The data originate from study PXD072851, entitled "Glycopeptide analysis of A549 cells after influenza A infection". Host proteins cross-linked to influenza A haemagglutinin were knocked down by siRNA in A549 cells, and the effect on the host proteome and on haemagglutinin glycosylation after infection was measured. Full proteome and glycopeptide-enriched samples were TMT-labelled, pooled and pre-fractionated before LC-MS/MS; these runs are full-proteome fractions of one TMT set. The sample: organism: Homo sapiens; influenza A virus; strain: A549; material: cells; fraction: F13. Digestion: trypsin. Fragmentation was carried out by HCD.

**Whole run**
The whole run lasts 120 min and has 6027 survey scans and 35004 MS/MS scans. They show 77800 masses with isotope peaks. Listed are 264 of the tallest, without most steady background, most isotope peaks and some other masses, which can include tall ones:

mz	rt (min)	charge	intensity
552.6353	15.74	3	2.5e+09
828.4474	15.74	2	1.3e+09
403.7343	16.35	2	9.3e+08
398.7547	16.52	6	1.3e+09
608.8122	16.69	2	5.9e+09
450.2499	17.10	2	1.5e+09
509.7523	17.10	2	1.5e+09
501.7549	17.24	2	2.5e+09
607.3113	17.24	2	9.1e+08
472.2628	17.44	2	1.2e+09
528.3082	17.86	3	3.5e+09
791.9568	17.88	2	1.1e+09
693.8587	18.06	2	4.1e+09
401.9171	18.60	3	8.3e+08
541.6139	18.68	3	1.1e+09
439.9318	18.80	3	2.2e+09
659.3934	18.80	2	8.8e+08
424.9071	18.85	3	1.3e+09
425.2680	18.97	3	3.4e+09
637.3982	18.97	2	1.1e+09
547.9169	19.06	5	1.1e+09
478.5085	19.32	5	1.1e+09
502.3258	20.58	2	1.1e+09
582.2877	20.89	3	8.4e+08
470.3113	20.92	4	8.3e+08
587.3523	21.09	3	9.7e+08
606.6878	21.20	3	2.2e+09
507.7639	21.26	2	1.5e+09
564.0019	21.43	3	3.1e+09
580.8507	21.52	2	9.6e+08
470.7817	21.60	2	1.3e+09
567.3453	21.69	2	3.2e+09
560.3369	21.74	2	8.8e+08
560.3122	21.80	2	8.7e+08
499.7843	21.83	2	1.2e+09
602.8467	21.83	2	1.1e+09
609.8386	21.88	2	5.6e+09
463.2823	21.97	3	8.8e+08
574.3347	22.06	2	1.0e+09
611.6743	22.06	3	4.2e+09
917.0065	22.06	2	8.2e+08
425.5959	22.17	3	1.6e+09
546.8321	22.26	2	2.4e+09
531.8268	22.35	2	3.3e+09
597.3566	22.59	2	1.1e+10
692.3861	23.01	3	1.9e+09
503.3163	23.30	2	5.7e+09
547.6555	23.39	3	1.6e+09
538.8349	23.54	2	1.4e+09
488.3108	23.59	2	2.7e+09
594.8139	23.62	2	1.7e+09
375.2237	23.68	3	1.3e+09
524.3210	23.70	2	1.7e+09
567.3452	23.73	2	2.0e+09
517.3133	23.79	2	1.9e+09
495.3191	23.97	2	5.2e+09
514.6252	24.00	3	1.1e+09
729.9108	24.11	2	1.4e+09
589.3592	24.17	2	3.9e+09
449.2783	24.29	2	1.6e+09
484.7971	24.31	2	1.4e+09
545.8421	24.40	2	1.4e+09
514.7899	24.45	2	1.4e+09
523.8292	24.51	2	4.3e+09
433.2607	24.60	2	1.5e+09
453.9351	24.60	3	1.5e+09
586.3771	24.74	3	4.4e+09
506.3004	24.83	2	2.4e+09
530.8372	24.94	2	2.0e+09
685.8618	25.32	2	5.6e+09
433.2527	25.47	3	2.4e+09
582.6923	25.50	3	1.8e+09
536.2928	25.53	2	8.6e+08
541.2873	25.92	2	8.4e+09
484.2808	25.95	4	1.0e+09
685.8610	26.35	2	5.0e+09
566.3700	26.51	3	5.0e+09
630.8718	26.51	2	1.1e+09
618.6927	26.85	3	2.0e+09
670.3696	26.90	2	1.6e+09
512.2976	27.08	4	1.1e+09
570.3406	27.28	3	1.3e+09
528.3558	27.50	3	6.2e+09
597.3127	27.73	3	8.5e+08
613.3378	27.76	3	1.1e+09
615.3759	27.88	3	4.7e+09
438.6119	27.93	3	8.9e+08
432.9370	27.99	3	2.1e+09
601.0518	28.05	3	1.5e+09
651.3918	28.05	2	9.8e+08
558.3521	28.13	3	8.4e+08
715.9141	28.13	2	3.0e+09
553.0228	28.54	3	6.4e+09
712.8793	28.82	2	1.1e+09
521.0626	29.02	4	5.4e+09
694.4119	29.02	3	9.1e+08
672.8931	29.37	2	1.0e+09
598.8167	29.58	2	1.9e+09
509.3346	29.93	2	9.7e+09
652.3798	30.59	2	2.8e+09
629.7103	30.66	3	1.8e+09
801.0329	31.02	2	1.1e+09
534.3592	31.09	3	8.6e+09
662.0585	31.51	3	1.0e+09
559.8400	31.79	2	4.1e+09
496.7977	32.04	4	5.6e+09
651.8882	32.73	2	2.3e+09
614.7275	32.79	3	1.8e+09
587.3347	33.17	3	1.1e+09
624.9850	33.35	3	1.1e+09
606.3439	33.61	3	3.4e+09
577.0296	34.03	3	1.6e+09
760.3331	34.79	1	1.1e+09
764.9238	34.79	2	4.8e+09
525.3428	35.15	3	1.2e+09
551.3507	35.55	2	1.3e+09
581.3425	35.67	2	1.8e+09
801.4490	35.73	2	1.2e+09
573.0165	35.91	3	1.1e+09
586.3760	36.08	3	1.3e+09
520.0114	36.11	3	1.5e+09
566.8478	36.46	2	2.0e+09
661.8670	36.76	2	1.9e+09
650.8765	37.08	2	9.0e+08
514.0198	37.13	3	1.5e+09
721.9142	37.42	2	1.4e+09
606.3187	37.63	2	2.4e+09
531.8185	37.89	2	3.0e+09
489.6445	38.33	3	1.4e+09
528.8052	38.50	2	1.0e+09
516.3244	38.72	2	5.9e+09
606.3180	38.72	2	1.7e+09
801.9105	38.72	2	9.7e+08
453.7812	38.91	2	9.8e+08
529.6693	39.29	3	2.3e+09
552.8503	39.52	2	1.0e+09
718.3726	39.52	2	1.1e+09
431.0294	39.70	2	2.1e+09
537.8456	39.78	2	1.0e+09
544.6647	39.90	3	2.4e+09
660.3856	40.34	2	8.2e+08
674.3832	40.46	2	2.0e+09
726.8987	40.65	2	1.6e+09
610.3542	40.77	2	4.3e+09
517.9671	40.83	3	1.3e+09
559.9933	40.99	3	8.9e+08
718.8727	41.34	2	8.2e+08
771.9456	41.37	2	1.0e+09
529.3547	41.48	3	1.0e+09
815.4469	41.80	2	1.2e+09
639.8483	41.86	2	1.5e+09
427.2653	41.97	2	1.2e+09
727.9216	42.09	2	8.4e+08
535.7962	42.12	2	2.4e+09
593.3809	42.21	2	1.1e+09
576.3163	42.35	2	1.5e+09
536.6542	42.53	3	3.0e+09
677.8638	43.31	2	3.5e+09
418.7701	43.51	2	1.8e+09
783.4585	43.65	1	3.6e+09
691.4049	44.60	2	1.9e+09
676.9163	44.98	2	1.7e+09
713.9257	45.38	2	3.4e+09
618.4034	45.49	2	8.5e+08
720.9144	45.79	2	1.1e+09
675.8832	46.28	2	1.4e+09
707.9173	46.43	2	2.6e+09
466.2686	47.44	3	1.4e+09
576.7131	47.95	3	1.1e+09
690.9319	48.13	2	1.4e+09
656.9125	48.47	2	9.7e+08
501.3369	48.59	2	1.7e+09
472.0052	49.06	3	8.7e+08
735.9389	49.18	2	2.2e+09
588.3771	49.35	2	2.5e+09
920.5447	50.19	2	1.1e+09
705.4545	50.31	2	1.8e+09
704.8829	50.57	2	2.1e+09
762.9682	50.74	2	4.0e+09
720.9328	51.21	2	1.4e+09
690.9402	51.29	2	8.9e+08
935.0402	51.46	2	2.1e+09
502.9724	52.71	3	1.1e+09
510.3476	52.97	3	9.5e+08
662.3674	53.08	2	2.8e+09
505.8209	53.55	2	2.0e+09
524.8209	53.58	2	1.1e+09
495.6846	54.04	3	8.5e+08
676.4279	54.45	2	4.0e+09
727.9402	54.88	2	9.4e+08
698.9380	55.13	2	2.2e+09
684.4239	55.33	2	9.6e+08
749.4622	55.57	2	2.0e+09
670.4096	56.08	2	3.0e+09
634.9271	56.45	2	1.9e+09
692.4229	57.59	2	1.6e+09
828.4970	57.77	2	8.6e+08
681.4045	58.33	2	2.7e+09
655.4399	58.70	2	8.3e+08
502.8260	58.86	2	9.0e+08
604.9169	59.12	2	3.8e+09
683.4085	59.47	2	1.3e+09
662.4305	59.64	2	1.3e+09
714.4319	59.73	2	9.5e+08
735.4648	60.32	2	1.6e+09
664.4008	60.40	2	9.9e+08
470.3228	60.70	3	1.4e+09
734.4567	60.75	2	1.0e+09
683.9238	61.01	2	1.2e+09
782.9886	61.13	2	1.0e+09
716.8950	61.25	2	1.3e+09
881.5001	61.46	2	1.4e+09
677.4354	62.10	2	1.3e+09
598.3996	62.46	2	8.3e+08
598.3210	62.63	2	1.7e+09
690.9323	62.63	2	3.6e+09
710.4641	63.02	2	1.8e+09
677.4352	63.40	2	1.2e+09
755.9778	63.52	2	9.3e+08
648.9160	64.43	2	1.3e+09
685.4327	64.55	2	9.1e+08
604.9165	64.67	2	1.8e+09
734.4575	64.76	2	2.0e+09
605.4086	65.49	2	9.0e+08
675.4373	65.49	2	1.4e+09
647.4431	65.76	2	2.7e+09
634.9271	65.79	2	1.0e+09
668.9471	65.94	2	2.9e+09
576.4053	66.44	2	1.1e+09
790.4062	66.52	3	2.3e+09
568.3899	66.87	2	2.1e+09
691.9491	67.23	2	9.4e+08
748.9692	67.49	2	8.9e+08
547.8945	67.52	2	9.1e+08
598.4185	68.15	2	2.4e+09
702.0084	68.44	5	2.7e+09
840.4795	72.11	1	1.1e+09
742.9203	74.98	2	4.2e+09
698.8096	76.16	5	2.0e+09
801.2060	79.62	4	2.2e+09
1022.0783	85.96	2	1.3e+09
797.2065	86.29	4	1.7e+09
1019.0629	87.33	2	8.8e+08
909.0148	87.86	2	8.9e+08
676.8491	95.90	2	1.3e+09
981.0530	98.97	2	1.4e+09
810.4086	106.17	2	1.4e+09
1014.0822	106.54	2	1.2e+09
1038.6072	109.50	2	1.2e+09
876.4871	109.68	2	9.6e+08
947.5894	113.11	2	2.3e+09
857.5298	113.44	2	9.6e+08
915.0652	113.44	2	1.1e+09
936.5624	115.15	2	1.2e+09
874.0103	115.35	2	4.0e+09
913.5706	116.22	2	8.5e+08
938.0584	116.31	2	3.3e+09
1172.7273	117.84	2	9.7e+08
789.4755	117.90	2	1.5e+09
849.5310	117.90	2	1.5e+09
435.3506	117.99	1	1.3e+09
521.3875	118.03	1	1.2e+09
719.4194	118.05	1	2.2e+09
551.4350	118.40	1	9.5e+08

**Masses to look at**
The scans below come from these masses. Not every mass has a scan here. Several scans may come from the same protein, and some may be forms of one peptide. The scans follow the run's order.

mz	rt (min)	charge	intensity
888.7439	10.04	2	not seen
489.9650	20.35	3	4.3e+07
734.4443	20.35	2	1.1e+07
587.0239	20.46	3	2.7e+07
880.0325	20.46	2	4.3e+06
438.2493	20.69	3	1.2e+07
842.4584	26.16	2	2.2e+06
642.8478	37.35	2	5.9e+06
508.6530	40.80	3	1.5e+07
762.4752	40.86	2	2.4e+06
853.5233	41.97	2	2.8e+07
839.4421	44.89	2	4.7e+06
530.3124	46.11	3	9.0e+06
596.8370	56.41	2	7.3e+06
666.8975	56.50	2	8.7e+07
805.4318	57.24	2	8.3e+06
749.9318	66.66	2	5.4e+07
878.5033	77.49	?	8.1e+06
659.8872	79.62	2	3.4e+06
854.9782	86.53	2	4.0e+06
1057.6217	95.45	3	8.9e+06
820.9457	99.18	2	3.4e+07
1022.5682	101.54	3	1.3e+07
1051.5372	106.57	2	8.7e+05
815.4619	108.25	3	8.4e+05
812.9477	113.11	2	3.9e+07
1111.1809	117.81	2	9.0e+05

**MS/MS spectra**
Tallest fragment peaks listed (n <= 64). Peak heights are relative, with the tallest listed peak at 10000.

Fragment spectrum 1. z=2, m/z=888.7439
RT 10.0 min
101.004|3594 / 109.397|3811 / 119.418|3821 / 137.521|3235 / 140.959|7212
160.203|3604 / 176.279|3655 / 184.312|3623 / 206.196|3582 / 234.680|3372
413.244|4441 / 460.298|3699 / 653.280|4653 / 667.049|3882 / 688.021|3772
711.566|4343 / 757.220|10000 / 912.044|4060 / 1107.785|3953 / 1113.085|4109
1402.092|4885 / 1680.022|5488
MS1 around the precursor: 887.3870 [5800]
Annotated peaks: no assignments
Assignment: no peptide assigned

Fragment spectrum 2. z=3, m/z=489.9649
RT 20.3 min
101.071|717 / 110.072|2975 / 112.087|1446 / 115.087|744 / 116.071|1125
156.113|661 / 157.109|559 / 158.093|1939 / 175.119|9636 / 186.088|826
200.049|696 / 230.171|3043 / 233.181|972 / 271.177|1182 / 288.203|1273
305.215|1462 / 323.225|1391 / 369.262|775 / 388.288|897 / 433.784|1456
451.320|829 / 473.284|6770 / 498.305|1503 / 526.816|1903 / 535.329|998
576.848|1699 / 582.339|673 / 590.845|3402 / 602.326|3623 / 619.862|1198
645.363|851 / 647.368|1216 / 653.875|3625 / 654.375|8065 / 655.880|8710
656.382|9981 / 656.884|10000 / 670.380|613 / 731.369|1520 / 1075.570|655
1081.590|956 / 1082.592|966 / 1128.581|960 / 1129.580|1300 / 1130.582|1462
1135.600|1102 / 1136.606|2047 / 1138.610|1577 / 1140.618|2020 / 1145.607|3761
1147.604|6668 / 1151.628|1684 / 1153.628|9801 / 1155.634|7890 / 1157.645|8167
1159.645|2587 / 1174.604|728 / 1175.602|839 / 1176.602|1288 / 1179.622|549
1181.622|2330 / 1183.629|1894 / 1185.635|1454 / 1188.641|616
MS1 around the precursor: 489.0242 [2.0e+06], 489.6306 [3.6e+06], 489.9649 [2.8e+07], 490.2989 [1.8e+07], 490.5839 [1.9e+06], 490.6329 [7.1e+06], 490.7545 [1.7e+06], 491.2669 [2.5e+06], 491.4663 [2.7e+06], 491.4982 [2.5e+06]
Annotated peaks: 175.119 y(1) +R, 288.203 y(2) +I, 473.284 y(4) +GQ, 602.326 y(5) +E, 731.369 y(6) +E, 369.262 b(1)++ +[+304.2071]-K[+304.2071], 433.784 b(2)++ +E, 498.305 b(3)++ +E, 526.816 b(4)++ +G, 590.845 b(5)++ +Q, 157.109 y(1)-H2O, 158.093 y(1)-NH3, 271.177 y(2)-NH3, 101.071 Imm-Q, 112.087 Imm-R-NH3, 305.215 intact tag
Assignment: [+304.2071]-K[+304.2071]EEGQIR
ID confidence: near certain, 99%
Source protein: mRNA export factor GLE1 (GLE1, Q53GS7)

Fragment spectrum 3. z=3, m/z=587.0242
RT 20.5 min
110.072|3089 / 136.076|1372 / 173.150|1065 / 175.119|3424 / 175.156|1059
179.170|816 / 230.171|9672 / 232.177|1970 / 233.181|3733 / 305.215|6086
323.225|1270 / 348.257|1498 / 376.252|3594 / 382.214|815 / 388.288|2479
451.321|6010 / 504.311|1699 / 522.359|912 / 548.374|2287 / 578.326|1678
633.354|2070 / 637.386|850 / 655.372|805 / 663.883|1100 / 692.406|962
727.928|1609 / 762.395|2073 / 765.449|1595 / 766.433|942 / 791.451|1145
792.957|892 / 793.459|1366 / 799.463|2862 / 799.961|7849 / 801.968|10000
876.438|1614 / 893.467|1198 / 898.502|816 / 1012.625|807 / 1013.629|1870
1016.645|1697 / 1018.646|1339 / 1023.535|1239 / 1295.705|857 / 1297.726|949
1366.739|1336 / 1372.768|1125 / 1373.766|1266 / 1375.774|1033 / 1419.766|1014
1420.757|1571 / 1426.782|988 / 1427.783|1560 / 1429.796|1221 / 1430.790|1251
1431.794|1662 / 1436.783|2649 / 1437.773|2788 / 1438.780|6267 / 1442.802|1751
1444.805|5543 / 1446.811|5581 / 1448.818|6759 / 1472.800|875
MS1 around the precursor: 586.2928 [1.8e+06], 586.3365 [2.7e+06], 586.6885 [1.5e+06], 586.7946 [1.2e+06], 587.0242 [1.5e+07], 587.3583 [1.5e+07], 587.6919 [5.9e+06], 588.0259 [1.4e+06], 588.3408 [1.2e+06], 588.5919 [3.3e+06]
Annotated peaks: 451.321 y(1) +K[+304.2071], 692.406 y(6)++, 376.252 b(1) +[+304.2071]-A, 504.311 b(2) +Q, 633.354 b(3) +E, 762.395 b(4) +E, 876.438 b(5) +N, 348.257 a(1), 305.215 intact tag
Assignment: [+304.2071]-AQEENK[+304.2071]K[+304.2071]
ID confidence: very likely, 90%
Source protein: Threonylcarbamoyladenosine tRNA methylthiotransferase (CDKAL1, Q5VV42)

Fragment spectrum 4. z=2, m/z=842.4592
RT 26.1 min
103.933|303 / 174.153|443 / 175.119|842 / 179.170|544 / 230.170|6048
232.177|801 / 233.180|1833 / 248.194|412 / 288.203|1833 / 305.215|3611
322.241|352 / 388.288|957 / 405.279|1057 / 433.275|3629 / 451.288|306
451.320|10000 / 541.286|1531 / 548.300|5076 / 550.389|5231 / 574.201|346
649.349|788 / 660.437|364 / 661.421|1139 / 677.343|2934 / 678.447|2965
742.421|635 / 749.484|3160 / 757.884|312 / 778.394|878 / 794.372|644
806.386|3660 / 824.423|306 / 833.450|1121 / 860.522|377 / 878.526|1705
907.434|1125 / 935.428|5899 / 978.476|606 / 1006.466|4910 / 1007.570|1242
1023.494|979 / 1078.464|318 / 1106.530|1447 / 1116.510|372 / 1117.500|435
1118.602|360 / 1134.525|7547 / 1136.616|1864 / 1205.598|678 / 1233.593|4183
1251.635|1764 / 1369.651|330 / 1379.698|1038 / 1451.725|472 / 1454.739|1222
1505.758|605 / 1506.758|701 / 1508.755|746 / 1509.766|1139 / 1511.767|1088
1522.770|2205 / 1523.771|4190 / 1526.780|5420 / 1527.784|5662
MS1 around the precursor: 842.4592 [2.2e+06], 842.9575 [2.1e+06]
Annotated peaks: 451.320 y(1) +K[+304.2071], 550.389 y(2) +V, 678.447 y(3) +Q, 749.484 y(4) +A, 878.526 y(5) +E, 1007.570 y(6) +E, 1136.616 y(7) +E, 1251.635 y(8) +D, 433.275 b(1) +[+304.2071]-Q, 548.300 b(2) +D, 677.343 b(3) +E, 806.386 b(4) +E, 935.428 b(5) +E, 1006.466 b(6) +A, 1134.525 b(7) +Q, 1233.593 b(8) +V, 660.437 y(3)-H2O, 661.421 y(3)-NH3, 860.522 y(5)-H2O, 1118.602 y(7)-H2O, 1116.510 b(7)-H2O, 1117.500 b(7)-NH3, 405.279 a(1), 649.349 a(3), 778.394 a(4), 907.434 a(5), 978.476 a(6), 1106.530 a(7), 1205.598 a(8), 833.450 precursor-H2O++, 305.215 intact tag
Assignment: [+304.2071]-QDEEEAQVK[+304.2071]
ID confidence: near certain, 99%
Source protein: mRNA export factor GLE1 (GLE1, Q53GS7)

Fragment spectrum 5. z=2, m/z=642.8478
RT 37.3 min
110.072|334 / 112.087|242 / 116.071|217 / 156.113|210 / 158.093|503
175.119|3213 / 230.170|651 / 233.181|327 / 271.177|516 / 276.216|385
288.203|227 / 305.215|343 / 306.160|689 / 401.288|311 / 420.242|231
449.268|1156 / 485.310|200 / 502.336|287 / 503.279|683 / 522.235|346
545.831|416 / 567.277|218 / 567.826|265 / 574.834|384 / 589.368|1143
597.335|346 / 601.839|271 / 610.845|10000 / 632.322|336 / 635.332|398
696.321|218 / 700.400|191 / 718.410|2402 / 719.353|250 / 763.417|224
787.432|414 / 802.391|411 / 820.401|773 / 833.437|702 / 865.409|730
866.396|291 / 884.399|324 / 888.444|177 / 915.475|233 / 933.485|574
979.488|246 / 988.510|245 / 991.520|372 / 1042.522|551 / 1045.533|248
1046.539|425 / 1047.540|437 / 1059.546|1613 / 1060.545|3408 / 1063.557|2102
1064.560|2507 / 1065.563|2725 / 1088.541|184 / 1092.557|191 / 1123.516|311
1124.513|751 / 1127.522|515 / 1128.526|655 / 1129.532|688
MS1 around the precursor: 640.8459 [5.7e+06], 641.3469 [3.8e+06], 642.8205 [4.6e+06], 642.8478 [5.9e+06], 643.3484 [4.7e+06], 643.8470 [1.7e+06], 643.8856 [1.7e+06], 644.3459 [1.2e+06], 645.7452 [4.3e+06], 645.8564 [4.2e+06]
Annotated peaks: 175.119 y(1) +R, 288.203 y(2) +L, 401.288 y(3) +L, 502.336 y(4) +T, 589.368 y(5) +S, 718.410 y(6) +E, 833.437 y(7) +D, 567.277 b(2) +[+304.2071]-M[+15.9949]D, 696.321 b(3) +E, 884.399 b(5) +ST, 158.093 y(1)-NH3, 271.177 y(2)-NH3, 485.310 y(4)-NH3, 700.400 y(6)-H2O, 503.279 b(2)-CH4SO, 632.322 b(3)-CH4SO, 719.353 b(4)-CH4SO, 820.401 b(5)-CH4SO, 866.396 b(5)-H2O, 933.485 b(6)-CH4SO, 1092.557 b(7)-H2O, 610.845 precursor-CH4SO++, 112.087 Imm-R-NH3, 305.215 intact tag
Assignment: [+304.2071]-M[+15.9949]DESTLLR
ID confidence: very likely, 90%
Source protein: TraB domain-containing protein (TRABD, Q9H4I3)
Probable second peptide in the scan: [+304.2071]-DTLESEMR [z=2] - 306.160 y(2), 522.235 y(4), 763.417 b(4), 865.409 y(7), 979.488 b(6)

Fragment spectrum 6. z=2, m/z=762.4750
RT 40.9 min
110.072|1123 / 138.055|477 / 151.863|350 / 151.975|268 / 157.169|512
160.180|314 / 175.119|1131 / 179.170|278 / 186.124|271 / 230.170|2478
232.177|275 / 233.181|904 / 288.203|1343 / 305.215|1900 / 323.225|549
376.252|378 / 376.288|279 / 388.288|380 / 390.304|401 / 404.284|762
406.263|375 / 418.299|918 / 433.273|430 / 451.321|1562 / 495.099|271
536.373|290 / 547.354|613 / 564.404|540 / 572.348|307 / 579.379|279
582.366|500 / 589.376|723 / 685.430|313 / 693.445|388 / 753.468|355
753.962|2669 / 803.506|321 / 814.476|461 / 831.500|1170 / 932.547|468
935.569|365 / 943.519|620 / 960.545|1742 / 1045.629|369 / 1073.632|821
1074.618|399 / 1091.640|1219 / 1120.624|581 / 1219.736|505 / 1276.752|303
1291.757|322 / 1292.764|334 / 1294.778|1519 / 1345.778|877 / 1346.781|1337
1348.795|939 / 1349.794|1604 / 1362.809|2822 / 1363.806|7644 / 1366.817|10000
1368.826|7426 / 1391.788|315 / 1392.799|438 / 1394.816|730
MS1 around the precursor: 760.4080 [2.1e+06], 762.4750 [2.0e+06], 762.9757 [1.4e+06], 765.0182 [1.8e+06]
Annotated peaks: 451.321 y(1) +K[+304.2071], 564.404 y(2) +L, 693.445 y(3) +E, 935.569 y(5) +LE, 433.273 b(1) +[+304.2071]-Q, 589.376 b(2) +R, 831.500 b(4) +LE, 960.545 b(5) +E, 1073.632 b(6) +L, 572.348 b(2)-NH3, 685.430 b(3)-NH3, 814.476 b(4)-NH3, 943.519 b(5)-NH3, 803.506 a(4), 932.547 a(5), 1045.629 a(6), 753.468 precursor-H2O++, 753.962 precursor-NH3++, 305.215 intact tag
Assignment: [+304.2071]-QRLEELK[+304.2071]
ID confidence: very likely, 95%
Source protein: Guanine nucleotide-binding protein-like 3 (GNL3, Q9BVP2) (or a close relative)

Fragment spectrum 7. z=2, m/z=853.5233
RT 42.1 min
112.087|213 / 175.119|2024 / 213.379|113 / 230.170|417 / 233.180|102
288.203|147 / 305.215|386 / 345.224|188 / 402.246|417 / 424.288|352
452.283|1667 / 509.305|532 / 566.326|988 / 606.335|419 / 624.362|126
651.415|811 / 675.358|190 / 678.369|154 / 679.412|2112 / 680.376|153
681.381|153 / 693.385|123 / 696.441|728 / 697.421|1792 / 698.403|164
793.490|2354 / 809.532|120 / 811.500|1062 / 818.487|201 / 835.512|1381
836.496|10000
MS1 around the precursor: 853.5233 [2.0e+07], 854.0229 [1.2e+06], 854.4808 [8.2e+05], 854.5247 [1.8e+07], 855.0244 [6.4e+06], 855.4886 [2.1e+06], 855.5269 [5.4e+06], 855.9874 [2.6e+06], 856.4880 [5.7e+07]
Annotated peaks: no assignments
Assignment: no confident match

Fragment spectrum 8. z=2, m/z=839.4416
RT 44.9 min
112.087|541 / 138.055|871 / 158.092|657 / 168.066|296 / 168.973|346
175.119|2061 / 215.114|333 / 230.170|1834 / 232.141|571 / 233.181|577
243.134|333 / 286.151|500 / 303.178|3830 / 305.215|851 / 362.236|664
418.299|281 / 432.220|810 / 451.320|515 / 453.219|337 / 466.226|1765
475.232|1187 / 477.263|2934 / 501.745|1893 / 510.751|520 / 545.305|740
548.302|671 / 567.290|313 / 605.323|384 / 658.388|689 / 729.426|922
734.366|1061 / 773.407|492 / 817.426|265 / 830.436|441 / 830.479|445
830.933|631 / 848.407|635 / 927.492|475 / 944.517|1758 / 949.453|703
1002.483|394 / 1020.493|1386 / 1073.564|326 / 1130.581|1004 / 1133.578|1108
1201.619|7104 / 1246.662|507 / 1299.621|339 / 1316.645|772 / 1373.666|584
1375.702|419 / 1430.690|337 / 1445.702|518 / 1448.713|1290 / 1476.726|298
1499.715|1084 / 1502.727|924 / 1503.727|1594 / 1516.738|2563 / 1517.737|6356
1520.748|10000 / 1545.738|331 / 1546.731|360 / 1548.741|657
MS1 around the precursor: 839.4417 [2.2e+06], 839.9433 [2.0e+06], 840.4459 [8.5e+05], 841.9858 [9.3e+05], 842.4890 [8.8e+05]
Annotated peaks: 175.119 y(1) +R, 232.141 y(2) +G, 303.178 y(3) +A, 432.220 y(4) +E, 545.305 y(5) +L, 658.388 y(6) +L, 729.426 y(7) +A, 830.479 y(8) +T, 944.517 y(9) +N, 1073.564 y(10) +E, 1130.581 y(11) +G, 1201.619 y(12) +A, 1316.645 y(13) +D, 362.236 b(1) +[+304.2071]-G, 477.263 b(2) +D, 548.302 b(3) +A, 605.323 b(4) +G, 734.366 b(5) +E, 848.407 b(6) +N, 949.453 b(7) +T, 1020.493 b(8) +A, 1133.578 b(9) +L, 1246.662 b(10) +L, 1375.702 b(11) +E, 158.092 y(1)-NH3, 215.114 y(2)-NH3, 286.151 y(3)-NH3, 927.492 y(9)-NH3, 1299.621 y(13)-NH3, 1002.483 b(8)-H2O, 830.436 precursor-H2O++, 830.933 precursor-NH3++, 243.134 LE internal, 112.087 Imm-R-NH3, 305.215 intact tag
Assignment: [+304.2071]-GDAGENTALLEAGR
ID confidence: near certain, 99%
Source protein: E3 ubiquitin-protein ligase RNF149 (RNF149, Q8NC42)

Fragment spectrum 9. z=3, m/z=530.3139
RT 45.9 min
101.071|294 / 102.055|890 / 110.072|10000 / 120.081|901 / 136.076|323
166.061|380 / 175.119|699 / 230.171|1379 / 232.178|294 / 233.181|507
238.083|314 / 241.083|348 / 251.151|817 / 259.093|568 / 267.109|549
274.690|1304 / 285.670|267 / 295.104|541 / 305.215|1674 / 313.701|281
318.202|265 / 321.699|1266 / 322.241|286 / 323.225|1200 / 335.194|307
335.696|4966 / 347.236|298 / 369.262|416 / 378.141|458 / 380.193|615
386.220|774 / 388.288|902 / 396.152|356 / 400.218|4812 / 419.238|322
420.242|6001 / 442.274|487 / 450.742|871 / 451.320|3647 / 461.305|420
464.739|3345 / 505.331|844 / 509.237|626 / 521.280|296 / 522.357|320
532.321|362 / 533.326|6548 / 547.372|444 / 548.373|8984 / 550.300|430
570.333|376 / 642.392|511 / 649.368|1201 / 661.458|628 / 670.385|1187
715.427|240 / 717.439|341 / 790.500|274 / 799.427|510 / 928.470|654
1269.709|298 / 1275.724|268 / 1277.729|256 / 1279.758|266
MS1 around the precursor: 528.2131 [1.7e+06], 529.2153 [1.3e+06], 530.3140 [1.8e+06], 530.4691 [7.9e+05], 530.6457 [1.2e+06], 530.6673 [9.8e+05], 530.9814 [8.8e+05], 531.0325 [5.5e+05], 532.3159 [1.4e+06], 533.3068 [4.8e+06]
Annotated peaks: 451.320 y(1) +K[+304.2071], 548.373 y(2) +P, 274.690 y(2)++, 661.458 y(3) +L, 790.500 y(4) +E, 420.242 b(1) +[+304.2071]-D, 533.326 b(2) +I, 670.385 b(3) +H, 335.696 b(3)++, 799.427 b(4) +E, 400.218 b(4)++, 928.470 b(5) +E, 464.739 b(5)++, 521.280 b(6)++ +L, 505.331 a(2), 642.392 a(3), 241.083 EE-H2O internal, 251.151 IH internal, 259.093 EE internal, 267.109 HE internal, 378.141 HEE-H2O internal, 380.193 IHE internal, 396.152 HEE internal, 509.237 IHEE internal, 102.055 Imm-E, 110.072 Imm-H, 305.215 intact tag
Assignment: [+304.2071]-DIHEELPK[+304.2071]
ID confidence: near certain, 99%
Source protein: Guanine nucleotide-binding protein-like 3 (GNL3, Q9BVP2)

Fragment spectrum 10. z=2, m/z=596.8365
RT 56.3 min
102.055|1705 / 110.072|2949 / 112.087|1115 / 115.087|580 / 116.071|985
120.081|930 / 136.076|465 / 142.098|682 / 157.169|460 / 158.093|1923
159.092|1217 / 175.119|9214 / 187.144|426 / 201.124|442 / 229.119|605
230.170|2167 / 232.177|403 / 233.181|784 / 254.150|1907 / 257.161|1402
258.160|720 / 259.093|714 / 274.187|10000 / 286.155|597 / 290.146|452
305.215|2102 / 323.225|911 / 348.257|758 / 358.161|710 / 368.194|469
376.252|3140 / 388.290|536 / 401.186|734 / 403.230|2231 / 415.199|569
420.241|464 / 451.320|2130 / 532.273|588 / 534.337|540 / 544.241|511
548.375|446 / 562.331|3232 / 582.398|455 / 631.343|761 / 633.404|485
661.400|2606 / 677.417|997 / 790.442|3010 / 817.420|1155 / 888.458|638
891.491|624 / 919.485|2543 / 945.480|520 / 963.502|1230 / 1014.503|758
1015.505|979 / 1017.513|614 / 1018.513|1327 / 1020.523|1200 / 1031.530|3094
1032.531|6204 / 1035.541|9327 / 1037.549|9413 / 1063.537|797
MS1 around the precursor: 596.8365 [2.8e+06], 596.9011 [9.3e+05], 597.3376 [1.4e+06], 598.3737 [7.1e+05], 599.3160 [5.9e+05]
Annotated peaks: 175.119 y(1) +R, 274.187 y(2) +V, 403.230 y(3) +E, 532.273 y(4) +E, 631.343 y(5) +V, 817.420 y(6) +W, 376.252 b(1) +[+304.2071]-A, 562.331 b(2) +W, 661.400 b(3) +V, 790.442 b(4) +E, 919.485 b(5) +E, 158.093 y(1)-NH3, 257.161 y(2)-NH3, 348.257 a(1), 534.337 a(2), 633.404 a(3), 891.491 a(5), 201.124 VE-CO internal, 229.119 VE internal, 258.160 WV-CO internal, 259.093 EE internal, 286.155 WV internal, 358.161 VEE internal, 415.199 WVE internal, 544.241 WVEE internal, 102.055 Imm-E, 112.087 Imm-R-NH3, 159.092 Imm-W, 305.215 intact tag
Assignment: [+304.2071]-AWVEEVR
ID confidence: near certain, 99%
Source protein: Nucleolar protein 10 (NOL10, Q9BSC4)

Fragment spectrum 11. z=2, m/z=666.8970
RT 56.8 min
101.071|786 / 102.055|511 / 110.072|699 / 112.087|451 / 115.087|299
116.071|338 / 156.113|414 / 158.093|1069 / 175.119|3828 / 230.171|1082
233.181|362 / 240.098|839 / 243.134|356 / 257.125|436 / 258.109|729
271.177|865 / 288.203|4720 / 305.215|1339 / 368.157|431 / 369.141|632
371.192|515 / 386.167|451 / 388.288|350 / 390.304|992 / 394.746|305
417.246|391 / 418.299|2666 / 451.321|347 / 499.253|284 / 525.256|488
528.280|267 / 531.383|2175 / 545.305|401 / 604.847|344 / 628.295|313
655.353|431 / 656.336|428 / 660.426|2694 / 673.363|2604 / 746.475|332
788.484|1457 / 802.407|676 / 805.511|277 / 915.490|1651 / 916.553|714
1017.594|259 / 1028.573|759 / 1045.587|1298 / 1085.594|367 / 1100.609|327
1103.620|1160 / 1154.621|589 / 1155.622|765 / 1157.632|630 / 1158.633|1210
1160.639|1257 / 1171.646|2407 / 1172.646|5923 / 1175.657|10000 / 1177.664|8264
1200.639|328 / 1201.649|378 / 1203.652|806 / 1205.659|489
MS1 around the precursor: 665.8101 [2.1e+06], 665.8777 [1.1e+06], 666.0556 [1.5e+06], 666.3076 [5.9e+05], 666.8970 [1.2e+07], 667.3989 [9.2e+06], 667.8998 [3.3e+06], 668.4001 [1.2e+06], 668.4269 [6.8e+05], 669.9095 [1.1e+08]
Annotated peaks: 175.119 y(1) +R, 288.203 y(2) +L, 417.246 y(3) +E, 545.305 y(4) +Q, 673.363 y(5) +Q, 802.407 y(6) +E, 915.490 y(7) +L, 418.299 b(1) +[+304.2071]-L, 531.383 b(2) +L, 660.426 b(3) +E, 788.484 b(4) +Q, 1045.587 b(6) +QE, 158.093 y(1)-NH3, 271.177 y(2)-NH3, 528.280 y(4)-NH3, 655.353 y(5)-H2O, 656.336 y(5)-NH3, 390.304 a(1), 1017.594 a(6), 368.157 EQQ-H2O internal, 371.192 LEQ internal, 386.167 EQQ internal, 499.253 LEQQ internal, 101.071 Imm-Q, 102.055 Imm-E, 112.087 Imm-R-NH3, 305.215 intact tag
Assignment: [+304.2071]-LLEQQELR
ID confidence: near certain, 99%
Source protein: Nucleolar protein 10 (NOL10, Q9BSC4)

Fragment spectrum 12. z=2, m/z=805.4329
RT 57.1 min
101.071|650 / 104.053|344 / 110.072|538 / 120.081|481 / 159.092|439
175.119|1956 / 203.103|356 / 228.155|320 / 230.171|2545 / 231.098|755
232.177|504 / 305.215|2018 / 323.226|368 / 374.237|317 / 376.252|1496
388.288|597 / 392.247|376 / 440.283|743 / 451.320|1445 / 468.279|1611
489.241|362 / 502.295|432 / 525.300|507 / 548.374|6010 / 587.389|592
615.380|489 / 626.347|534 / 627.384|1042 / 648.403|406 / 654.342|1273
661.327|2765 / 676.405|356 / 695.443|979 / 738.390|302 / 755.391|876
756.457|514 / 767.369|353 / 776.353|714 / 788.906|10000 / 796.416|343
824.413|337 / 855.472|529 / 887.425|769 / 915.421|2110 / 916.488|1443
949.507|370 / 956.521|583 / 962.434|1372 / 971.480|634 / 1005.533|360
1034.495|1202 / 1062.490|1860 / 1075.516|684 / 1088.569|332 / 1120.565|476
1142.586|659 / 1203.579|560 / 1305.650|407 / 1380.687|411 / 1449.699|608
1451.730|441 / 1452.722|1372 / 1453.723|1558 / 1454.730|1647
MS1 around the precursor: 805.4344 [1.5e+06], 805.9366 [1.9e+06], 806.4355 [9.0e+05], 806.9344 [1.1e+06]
Annotated peaks: 451.320 y(1) +K[+304.2071], 548.374 y(2) +P, 695.443 y(3) +F, 855.472 y(4) +C[+57.0215], 956.521 y(5) +T, 1142.586 y(7) +GE, 468.279 b(1) +[+304.2071]-Y, 525.300 b(2) +G, 654.342 b(3) +E, 755.391 b(4) +T, 915.421 b(5) +C[+57.0215], 1062.490 b(6) +F, 440.283 a(1), 626.347 a(3), 887.425 a(5), 1034.495 a(6), 120.081 Imm-F, 305.215 intact tag
Assignment: [+304.2071]-YGETC[+57.0215]FPK[+304.2071]
ID confidence: near certain, 99%
Source protein: Zinc finger protein 24 (ZNF24, P17028)

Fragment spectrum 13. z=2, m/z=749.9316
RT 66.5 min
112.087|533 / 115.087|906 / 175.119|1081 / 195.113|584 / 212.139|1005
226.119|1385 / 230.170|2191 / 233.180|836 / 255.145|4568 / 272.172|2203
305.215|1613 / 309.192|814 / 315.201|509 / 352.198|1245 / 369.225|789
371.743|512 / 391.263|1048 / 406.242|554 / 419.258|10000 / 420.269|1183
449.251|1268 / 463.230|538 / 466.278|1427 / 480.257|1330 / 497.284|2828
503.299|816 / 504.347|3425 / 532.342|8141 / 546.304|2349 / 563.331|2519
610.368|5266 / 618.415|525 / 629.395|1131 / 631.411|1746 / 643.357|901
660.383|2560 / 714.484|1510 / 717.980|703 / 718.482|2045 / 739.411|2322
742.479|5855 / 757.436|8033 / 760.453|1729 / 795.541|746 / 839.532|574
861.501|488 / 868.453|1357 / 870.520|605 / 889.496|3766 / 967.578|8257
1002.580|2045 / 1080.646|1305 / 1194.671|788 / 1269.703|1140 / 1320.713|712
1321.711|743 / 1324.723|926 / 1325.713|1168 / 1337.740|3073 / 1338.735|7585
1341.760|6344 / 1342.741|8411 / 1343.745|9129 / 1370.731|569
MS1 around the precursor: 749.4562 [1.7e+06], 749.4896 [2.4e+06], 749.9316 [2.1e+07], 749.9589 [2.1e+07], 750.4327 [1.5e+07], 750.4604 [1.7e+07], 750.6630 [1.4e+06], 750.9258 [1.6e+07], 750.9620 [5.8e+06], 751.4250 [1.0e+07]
Annotated peaks: 175.119 y(1) +R, 272.172 y(2) +P, 497.284 y(4) +PQ, 610.368 y(5) +L, 739.411 y(6) +E, 868.453 y(7) +E, 419.258 b(1) +[+304.2071]-N, 532.342 b(2) +L, 631.411 b(3) +V, 760.453 b(4) +E, 889.496 b(5) +E, 1002.580 b(6) +L, 255.145 y(2)-NH3, 480.257 y(4)-NH3, 391.263 a(1), 504.347 a(2), 861.501 a(5), 112.087 Imm-R-NH3, 305.215 intact tag
Assignment: [+304.2071]-NLVEELPQPR
ID confidence: near certain, 98%
Source protein: Large ribosomal subunit protein uL13m (MRPL13, Q9BYD1)
Probable second peptide in the scan: [+304.2071]-NLPLPPPPPPR [z=2] - 369.225 y(3), 466.278 y(4), 563.331 y(5), 629.395 b(3), 660.383 y(6), 742.479 b(4), 757.436 y(7), 839.532 b(5), 870.520 y(8), 967.578 y(9)

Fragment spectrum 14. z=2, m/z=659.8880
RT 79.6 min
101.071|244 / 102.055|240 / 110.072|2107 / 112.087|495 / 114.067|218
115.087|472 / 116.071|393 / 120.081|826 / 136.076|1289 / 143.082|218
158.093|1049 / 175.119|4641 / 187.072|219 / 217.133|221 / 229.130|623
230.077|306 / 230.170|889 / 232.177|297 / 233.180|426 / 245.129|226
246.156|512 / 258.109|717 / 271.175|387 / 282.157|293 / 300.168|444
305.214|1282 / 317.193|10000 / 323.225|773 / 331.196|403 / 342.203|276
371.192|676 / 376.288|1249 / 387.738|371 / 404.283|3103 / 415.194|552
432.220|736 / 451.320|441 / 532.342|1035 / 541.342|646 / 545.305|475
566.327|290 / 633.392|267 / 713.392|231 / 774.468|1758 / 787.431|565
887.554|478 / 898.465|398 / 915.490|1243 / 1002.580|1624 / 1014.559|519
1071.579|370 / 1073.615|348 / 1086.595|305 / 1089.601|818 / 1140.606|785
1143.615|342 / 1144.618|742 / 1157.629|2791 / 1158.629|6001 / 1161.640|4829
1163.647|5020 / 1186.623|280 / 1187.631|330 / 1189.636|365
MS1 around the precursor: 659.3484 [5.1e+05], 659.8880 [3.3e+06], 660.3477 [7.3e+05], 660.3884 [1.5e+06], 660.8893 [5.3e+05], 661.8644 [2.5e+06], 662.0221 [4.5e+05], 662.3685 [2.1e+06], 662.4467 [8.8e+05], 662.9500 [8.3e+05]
Annotated peaks: 175.119 y(1) +R, 246.156 y(2) +A, 317.193 y(3) +A, 432.220 y(4) +D, 545.305 y(5) +L, 787.431 y(7) +EL, 915.490 y(8) +Q, 404.283 b(1) +[+304.2071]-V, 532.342 b(2) +Q, 774.468 b(4) +EL, 887.554 b(5) +L, 1002.580 b(6) +D, 1073.615 b(7) +A, 158.093 y(1)-NH3, 229.130 y(2)-NH3, 300.168 y(3)-NH3, 415.194 y(4)-NH3, 898.465 y(8)-NH3, 376.288 a(1), 633.392 a(3), 115.087 AA-CO internal, 143.082 AA internal, 187.072 DA internal, 258.109 QE internal, 342.203 LLD internal, 371.192 QEL internal, 101.071 Imm-Q, 102.055 Imm-E, 112.087 Imm-R-NH3, 305.214 intact tag
Assignment: [+304.2071]-VQELLDAAR
ID confidence: near certain, 99%
Source protein: E3 ubiquitin-protein ligase LRSAM1 (LRSAM1, Q6UWE0)

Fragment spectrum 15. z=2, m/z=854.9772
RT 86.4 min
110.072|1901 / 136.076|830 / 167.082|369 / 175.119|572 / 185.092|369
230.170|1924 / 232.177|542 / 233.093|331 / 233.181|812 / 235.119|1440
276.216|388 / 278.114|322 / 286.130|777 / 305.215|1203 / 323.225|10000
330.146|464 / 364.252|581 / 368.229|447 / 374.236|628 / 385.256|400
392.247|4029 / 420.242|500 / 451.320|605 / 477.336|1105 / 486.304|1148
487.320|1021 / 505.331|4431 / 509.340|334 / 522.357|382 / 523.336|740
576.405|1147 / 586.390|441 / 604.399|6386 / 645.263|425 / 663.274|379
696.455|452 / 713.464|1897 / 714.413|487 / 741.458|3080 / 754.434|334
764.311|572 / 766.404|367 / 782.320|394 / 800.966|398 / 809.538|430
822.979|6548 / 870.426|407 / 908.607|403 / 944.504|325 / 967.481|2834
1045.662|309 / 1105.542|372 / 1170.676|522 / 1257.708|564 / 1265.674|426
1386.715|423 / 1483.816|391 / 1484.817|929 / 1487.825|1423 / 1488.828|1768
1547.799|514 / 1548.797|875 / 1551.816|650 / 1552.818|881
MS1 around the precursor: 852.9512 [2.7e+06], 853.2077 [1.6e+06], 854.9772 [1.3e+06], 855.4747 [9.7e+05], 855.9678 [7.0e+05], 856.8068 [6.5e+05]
Annotated peaks: 175.119 y(1) +R, 385.256 y(3) +PI, 486.304 y(4) +T, 714.413 y(6) +VE, 944.504 y(8) +TE, 1170.676 y(10) +LL, 1257.708 y(11) +S, 368.229 y(3)-NH3, 822.979 precursor-CH4SO++, 305.215 intact tag
Assignment: [+304.2071]-M[+15.9949]SLLTEVETPIR
ID confidence: very likely, 90%
Source protein: Matrix protein 2 (M2, A0A345NBN2, Influenza A virus)

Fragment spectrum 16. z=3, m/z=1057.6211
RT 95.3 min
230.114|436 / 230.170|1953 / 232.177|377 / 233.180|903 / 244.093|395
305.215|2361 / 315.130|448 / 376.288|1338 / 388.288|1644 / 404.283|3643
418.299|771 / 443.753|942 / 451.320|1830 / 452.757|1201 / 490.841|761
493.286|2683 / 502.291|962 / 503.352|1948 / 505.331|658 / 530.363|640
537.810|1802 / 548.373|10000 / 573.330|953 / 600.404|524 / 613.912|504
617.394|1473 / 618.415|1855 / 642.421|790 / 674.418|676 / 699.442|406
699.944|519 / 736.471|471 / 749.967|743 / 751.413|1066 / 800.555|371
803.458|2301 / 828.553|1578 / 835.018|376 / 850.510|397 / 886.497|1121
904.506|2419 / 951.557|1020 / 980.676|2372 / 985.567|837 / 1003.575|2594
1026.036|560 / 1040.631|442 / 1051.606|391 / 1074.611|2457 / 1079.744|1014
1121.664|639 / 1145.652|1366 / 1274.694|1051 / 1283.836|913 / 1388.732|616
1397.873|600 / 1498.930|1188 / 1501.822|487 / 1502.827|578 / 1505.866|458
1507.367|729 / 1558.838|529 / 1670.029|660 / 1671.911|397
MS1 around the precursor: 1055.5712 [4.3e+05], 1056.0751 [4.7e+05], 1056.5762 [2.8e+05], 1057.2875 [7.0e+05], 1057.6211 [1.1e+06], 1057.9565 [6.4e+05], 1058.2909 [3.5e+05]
Annotated peaks: 451.320 y(1) +K[+304.2071], 548.373 y(2) +P, 980.676 y(3) +K[+304.2071], 490.841 y(3)++, 1079.744 y(4) +V, 613.912 y(5)++ +F, 1283.836 y(6) +G, 642.421 y(6)++, 1397.873 y(7) +N, 699.442 y(7)++, 1498.930 y(8) +T, 749.967 y(8)++, 835.018 y(10)++ +GI, 404.283 b(1) +[+304.2071]-V, 503.352 b(2) +V, 617.394 b(3) +N, 674.418 b(4) +G, 803.458 b(5) +E, 904.506 b(6) +T, 1003.575 b(7) +V, 1074.611 b(8) +A, 1145.652 b(9) +A, 1274.694 b(10) +E, 1388.732 b(11) +N, 1501.822 b(12) +L, 1558.838 b(13) +G, 1671.911 b(14) +I, 530.363 y(2)-H2O, 886.497 b(6)-H2O, 985.567 b(7)-H2O, 376.288 a(1), 1051.606 precursor-NH3+++, 244.093 EN internal, 315.130 AEN internal, 736.471 GFVK[+304.2071] internal, 305.215 intact tag, 699.944 y(7)++ isotope, 1502.827 b(12) isotope
Assignment: [+304.2071]-VVNGETVAAENLGITNGFVK[+304.2071]PK[+304.2071] as its M+1 isotope
ID confidence: near certain, 99%
Source protein: Cytosolic arginine sensor for mTORC1 subunit 2 (CASTOR2, A6NHX0)

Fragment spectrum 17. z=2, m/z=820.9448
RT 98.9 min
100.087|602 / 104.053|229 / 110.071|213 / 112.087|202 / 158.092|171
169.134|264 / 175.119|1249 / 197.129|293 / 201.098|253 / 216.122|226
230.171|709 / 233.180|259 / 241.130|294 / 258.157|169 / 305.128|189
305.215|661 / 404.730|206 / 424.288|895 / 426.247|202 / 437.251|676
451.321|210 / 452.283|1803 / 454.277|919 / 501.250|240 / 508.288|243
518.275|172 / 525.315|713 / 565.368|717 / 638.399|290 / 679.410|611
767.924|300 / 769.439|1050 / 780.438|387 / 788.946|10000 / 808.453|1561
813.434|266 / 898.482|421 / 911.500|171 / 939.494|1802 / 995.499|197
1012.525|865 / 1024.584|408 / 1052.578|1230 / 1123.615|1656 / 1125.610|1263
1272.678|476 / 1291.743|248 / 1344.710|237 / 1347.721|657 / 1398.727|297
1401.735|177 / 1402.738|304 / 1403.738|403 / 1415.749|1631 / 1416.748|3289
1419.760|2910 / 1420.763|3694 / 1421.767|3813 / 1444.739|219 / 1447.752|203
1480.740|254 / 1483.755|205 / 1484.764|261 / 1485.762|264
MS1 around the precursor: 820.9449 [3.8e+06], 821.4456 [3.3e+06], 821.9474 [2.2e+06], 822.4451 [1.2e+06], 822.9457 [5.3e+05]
Annotated peaks: 175.119 y(1) +R, 518.275 y(4) +PVM[+15.9949], 452.283 b(1) +[+304.2071]-F, 565.368 b(2) +L, 679.410 b(3) +N, 808.453 b(4) +E, 939.494 b(5) +M, 1052.578 b(6) +I, 1123.615 b(7) +A, 158.092 y(1)-NH3, 258.157 y(2)-CH4SO, 305.128 y(2)-NH3, 454.277 y(4)-CH4SO, 501.250 y(4)-NH3, 525.315 y(5)-CH4SO, 638.399 y(6)-CH4SO, 769.439 y(7)-CH4SO, 898.482 y(8)-CH4SO, 1012.525 y(9)-CH4SO, 1125.610 y(10)-CH4SO, 424.288 a(1), 911.500 a(5), 1024.584 a(6), 788.946 precursor-CH4SO++, 104.053 Imm-M, 112.087 Imm-R-NH3, 305.215 intact tag
Assignment: [+304.2071]-FLNEMIAPVM[+15.9949]R
ID confidence: near certain, 99%
Source protein: Prenylcysteine oxidase 1 (PCYOX1, Q9UHG3)

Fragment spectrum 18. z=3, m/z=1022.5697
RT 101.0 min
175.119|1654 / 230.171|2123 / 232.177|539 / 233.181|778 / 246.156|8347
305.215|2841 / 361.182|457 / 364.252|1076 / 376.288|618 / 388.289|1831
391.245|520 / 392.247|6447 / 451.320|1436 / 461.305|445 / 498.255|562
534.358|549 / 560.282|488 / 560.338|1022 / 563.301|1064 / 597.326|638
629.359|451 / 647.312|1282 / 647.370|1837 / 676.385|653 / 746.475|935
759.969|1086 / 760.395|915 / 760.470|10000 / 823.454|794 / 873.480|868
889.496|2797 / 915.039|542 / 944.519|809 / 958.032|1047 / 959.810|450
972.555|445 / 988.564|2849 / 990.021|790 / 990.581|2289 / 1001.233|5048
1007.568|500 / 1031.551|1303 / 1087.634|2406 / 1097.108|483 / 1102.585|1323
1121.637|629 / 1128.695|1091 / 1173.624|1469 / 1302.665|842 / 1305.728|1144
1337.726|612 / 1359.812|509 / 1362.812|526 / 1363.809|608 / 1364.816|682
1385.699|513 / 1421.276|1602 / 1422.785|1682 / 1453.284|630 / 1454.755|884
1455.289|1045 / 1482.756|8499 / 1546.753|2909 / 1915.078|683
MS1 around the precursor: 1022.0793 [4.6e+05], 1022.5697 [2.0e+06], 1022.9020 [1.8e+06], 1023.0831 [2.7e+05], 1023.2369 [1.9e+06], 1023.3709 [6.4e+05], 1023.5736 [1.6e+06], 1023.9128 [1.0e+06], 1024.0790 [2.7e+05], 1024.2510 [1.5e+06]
Annotated peaks: 175.119 y(1) +R, 246.156 y(2) +A, 361.182 y(3) +D, 560.282 y(5) +QA, 647.312 y(6) +S, 760.395 y(7) +L, 873.480 y(8) +I, 944.519 y(9) +A, 1031.551 y(10) +S, 1102.585 y(11) +A, 1173.624 y(12) +A, 1302.665 y(13) +E, 1546.753 y(15) +PM[+15.9949], 1337.726 y(23)++, 392.247 b(1) +[+304.2071]-S, 560.338 b(3) +PA, 647.370 b(4) +S, 889.496 b(6) +IE, 988.564 b(7) +V, 1087.634 b(8) +V, 760.470 b(9)++ +K[+304.2071], 1097.108 b(16)++, 1385.699 y(14)-CH4SO, 1482.756 y(15)-CH4SO, 1305.728 y(23)-CH4SO++, 629.359 b(4)-H2O, 364.252 a(1), 461.305 a(2), 1001.233 precursor-CH4SO+++, 498.255 PASIE internal, 597.326 PASIEV internal, 305.215 intact tag
Assignment: [+304.2071]-SPASIEVVK[+304.2071]PM[+15.9949]EAASAILSQADAR
ID confidence: near certain, 99%
Source protein: Guanine nucleotide-binding protein-like 3 (GNL3, Q9BVP2)

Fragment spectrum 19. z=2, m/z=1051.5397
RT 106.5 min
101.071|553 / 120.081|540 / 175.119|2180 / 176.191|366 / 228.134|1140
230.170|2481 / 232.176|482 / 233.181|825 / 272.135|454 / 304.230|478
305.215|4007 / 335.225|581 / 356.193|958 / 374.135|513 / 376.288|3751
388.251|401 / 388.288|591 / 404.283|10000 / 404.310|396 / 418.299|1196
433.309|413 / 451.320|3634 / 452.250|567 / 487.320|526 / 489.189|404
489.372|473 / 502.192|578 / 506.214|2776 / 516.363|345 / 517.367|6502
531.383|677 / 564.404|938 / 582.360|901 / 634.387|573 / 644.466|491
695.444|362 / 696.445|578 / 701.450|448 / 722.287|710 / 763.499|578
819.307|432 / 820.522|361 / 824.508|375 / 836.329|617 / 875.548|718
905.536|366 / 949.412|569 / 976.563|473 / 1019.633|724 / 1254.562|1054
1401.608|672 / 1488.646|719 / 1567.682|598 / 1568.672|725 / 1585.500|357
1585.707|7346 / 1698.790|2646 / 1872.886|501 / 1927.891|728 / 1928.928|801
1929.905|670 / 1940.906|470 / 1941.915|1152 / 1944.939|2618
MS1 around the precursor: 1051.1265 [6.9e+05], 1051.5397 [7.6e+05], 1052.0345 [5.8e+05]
Annotated peaks: 175.119 y(1) +R, 506.214 y(4) +GC[+57.0215]N, 722.287 y(6) +SE, 836.329 y(7) +N, 949.412 y(8) +L, 1254.562 y(11) +GFT, 1401.608 y(12) +F, 1488.646 y(13) +S, 1585.707 y(14) +P, 1698.790 y(15) +L, 404.283 b(1) +[+304.2071]-V, 517.367 b(2) +L, 701.450 b(4) +PS, 905.536 b(6) +FG, 272.135 y(2)-NH3, 489.189 y(4)-NH3, 819.307 y(7)-NH3, 1567.682 y(14)-H2O, 1568.672 y(14)-NH3, 376.288 a(1), 489.372 a(2), 228.134 LN internal, 120.081 Imm-F, 305.215 intact tag
Assignment: [+304.2071]-VLPSFGFTLNSEGC[+57.0215]NR
ID confidence: near certain, 99%
Source protein: Sentrin-specific protease 2 (SENP2, Q9HC62)

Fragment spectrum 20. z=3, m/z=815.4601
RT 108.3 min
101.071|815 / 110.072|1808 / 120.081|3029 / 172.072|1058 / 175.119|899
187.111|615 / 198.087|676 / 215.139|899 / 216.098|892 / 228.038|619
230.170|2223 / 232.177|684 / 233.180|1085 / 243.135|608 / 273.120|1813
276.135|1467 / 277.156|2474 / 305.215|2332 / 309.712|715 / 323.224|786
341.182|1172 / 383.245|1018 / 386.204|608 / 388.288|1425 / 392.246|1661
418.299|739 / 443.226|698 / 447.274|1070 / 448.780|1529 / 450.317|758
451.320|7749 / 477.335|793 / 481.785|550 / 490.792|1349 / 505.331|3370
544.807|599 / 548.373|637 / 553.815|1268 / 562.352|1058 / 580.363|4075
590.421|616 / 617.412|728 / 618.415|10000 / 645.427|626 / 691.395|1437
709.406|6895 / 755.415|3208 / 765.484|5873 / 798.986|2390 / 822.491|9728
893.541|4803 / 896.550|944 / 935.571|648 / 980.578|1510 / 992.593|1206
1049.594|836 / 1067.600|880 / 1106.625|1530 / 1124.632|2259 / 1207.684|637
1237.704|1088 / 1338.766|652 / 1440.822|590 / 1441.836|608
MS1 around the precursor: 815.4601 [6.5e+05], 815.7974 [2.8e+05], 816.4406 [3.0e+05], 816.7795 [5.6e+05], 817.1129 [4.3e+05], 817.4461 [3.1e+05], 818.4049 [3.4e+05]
Annotated peaks: 451.320 y(1) +K[+304.2071], 580.363 y(2) +E, 709.406 y(3) +E, 822.491 y(4) +I, 935.571 y(5) +I, 992.593 y(6) +G, 1207.684 y(8) +TN, 392.246 b(1) +[+304.2071]-S, 505.331 b(2) +I, 618.415 b(3) +L, 765.484 b(4) +F, 893.541 b(5) +Q, 980.578 b(6) +S, 1067.600 b(7) +S, 1124.632 b(8) +G, 1237.704 b(9) +L, 1338.766 b(10) +T, 562.352 y(2)-H2O, 691.395 y(3)-H2O, 1049.594 b(7)-H2O, 477.335 a(2), 590.421 a(3), 172.072 NG internal, 198.087 QS-H2O internal, 215.139 LT internal, 216.098 QS internal, 243.135 IE internal, 273.120 TNG internal, 276.135 FQ internal, 386.204 GLTN internal, 101.071 Imm-Q, 120.081 Imm-F, 305.215 intact tag
Assignment: [+304.2071]-SILFQSSGLTNGIIEEK[+304.2071]
ID confidence: very likely, 90%
Source protein: Guanine nucleotide-binding protein-like 3 (GNL3, Q9BVP2)

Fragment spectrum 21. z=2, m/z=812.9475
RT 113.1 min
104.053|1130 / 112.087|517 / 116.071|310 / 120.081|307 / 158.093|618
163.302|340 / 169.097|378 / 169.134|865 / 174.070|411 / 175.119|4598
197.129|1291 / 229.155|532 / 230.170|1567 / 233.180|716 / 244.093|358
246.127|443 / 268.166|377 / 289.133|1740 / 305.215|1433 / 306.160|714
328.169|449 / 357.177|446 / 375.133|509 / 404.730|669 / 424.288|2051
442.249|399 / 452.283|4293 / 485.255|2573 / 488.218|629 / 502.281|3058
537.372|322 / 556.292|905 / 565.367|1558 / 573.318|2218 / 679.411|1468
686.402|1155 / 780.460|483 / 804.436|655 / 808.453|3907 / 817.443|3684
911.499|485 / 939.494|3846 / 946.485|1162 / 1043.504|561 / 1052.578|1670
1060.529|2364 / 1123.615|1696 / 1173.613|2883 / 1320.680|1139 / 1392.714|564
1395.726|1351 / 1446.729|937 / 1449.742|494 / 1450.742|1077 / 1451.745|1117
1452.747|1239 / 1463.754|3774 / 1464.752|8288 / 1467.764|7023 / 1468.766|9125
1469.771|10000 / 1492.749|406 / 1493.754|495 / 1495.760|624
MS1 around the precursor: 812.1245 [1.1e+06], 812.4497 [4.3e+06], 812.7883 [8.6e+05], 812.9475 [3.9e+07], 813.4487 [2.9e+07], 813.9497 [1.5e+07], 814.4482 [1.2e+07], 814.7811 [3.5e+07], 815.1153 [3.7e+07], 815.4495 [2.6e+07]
Against scan 17, the neutral mass is about 15.99 Da lighter. Recurring here: scan 17's b(1), b(2), b(3), b(4), b(5), b(6), b(7) and y(1). Moved by the same mass: scan 17's y(4) to 502.281.
Annotated peaks: 175.119 y(1) +R, 306.160 y(2) +M, 502.281 y(4) +PV, 573.318 y(5) +A, 686.402 y(6) +I, 817.443 y(7) +M, 946.485 y(8) +E, 1060.529 y(9) +N, 1173.613 y(10) +L, 452.283 b(1) +[+304.2071]-F, 565.367 b(2) +L, 679.411 b(3) +N, 808.453 b(4) +E, 939.494 b(5) +M, 1052.578 b(6) +I, 1123.615 b(7) +A, 158.093 y(1)-NH3, 289.133 y(2)-NH3, 485.255 y(4)-NH3, 556.292 y(5)-NH3, 1043.504 y(9)-NH3, 424.288 a(1), 537.372 a(2), 780.460 a(4), 911.499 a(5), 804.436 precursor-NH3++, 169.097 AP internal, 169.134 PV-CO internal, 197.129 PV internal, 244.093 NE internal, 268.166 APV internal, 328.169 PVM internal, 357.177 LNE internal, 375.133 NEM internal, 488.218 LNEM internal, 104.053 Imm-M, 112.087 Imm-R-NH3, 120.081 Imm-F, 305.215 intact tag
Assignment: [+304.2071]-FLNEMIAPVMR
ID confidence: near certain, 99%
Source protein: Prenylcysteine oxidase 1 (PCYOX1, Q9UHG3)

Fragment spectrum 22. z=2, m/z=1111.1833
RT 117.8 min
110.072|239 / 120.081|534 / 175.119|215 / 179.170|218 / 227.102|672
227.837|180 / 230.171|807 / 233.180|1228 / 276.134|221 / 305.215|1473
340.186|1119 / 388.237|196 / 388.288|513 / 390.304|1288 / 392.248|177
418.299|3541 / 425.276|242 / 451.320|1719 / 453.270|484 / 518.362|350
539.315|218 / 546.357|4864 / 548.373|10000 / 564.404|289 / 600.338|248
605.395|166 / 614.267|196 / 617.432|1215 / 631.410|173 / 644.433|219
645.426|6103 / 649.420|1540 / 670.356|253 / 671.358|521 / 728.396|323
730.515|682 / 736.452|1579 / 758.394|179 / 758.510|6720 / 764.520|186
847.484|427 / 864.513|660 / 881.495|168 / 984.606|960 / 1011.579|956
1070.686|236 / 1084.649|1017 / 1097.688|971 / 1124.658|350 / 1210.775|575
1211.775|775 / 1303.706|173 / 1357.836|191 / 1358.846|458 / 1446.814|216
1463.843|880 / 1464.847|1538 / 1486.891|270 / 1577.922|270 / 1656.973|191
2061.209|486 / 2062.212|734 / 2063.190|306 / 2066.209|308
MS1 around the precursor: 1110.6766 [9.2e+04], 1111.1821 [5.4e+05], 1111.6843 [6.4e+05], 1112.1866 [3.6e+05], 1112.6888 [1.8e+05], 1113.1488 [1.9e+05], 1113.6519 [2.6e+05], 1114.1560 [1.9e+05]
Annotated peaks: 451.320 y(1) +K[+304.2071], 548.373 y(2) +P, 649.420 y(3) +T, 736.452 y(4) +S, 864.513 y(5) +Q, 1011.579 y(6) +F, 1124.658 y(7) +L, 1463.843 y(10) +PEL, 418.299 b(1) +[+304.2071]-L, 546.357 b(2) +Q, 645.426 b(3) +V, 758.510 b(4) +L, 984.606 b(6) +PE, 1097.688 b(7) +L, 1210.775 b(8) +L, 1357.836 b(9) +F, 631.410 y(3)-H2O, 847.484 y(5)-NH3, 1446.814 y(10)-NH3, 390.304 a(1), 518.362 a(2), 617.432 a(3), 730.515 a(4), 227.102 PE internal, 276.134 FQ internal, 340.186 LPE internal, 453.270 LPEL internal, 600.338 PELLF internal, 728.396 PELLFQ internal, 120.081 Imm-F, 305.215 intact tag, 1211.775 b(8) isotope, 1464.847 y(10) isotope
Assignment: [+304.2071]-LQVLPELLFQSTPK[+304.2071]
ID confidence: near certain, 99%
Source protein: Slit homolog 3 protein (SLIT3, O75094)

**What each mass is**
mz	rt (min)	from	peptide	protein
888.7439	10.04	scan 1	no label	-
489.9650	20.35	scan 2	[+304.2071]-K[+304.2071]EEGQIR	GLE1
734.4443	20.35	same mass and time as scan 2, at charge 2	[+304.2071]-K[+304.2071]EEGQIR	GLE1
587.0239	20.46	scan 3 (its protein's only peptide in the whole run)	[+304.2071]-AQEENK[+304.2071]K[+304.2071]	CDKAL1 (rests on one peptide)
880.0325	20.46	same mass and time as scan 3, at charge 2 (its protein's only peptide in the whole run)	[+304.2071]-AQEENK[+304.2071]K[+304.2071]	CDKAL1 (rests on one peptide)
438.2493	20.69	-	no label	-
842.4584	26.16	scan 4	[+304.2071]-QDEEEAQVK[+304.2071]	GLE1
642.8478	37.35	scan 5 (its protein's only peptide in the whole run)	[+304.2071]-M[+15.9949]DESTLLR	TRABD (rests on one peptide)
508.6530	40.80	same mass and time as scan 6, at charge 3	[+304.2071]-QRLEELK[+304.2071]	GNL3 (or a close relative)
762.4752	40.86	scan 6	[+304.2071]-QRLEELK[+304.2071]	GNL3 (or a close relative)
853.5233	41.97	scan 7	no label	-
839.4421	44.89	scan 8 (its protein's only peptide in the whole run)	[+304.2071]-GDAGENTALLEAGR	RNF149 (rests on one peptide)
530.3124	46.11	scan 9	[+304.2071]-DIHEELPK[+304.2071]	GNL3
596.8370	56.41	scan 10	[+304.2071]-AWVEEVR	NOL10
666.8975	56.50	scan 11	[+304.2071]-LLEQQELR	NOL10
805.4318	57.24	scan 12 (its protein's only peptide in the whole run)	[+304.2071]-YGETC[+57.0215]FPK[+304.2071]	ZNF24 (rests on one peptide)
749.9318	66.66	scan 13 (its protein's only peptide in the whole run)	[+304.2071]-NLVEELPQPR	MRPL13 (rests on one peptide)
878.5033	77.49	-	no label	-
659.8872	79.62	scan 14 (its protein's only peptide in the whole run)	[+304.2071]-VQELLDAAR	LRSAM1 (rests on one peptide)
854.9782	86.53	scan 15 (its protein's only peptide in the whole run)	[+304.2071]-M[+15.9949]SLLTEVETPIR	Matrix protein 2 (A0A345NBN2) (rests on one peptide)
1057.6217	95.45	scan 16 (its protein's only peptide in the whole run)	[+304.2071]-VVNGETVAAENLGITNGFVK[+304.2071]PK[+304.2071] as its M+1 isotope	CASTOR2 (rests on one peptide)
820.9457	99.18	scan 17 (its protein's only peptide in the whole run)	[+304.2071]-FLNEMIAPVM[+15.9949]R	PCYOX1 (rests on one peptide)
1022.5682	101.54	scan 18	[+304.2071]-SPASIEVVK[+304.2071]PM[+15.9949]EAASAILSQADAR	GNL3
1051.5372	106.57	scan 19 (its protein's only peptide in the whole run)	[+304.2071]-VLPSFGFTLNSEGC[+57.0215]NR	SENP2 (rests on one peptide)
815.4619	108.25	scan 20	[+304.2071]-SILFQSSGLTNGIIEEK[+304.2071]	GNL3
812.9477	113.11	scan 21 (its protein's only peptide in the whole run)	[+304.2071]-FLNEMIAPVMR	PCYOX1 (rests on one peptide)
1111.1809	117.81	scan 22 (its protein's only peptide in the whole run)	[+304.2071]-LQVLPELLFQSTPK[+304.2071]	SLIT3 (rests on one peptide)

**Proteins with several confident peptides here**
- Scans 2 and 4: 2 peptides of mRNA export factor GLE1 (GLE1, Q53GS7). These scans cover residues 238-244 and 339-347 of its 698 residues.
- Scans 6, 9, 18 and 20: 4 peptides of Guanine nucleotide-binding protein-like 3 (GNL3, Q9BVP2). These scans cover residues 69-75, 324-347 and 451-475 of its 549 residues. 1 of the peptides could also come from a close relative.
- Scans 10 and 11: 2 peptides of Nucleolar protein 10 (NOL10, Q9BSC4). These scans cover residues 523-530 and 556-562 of its 688 residues.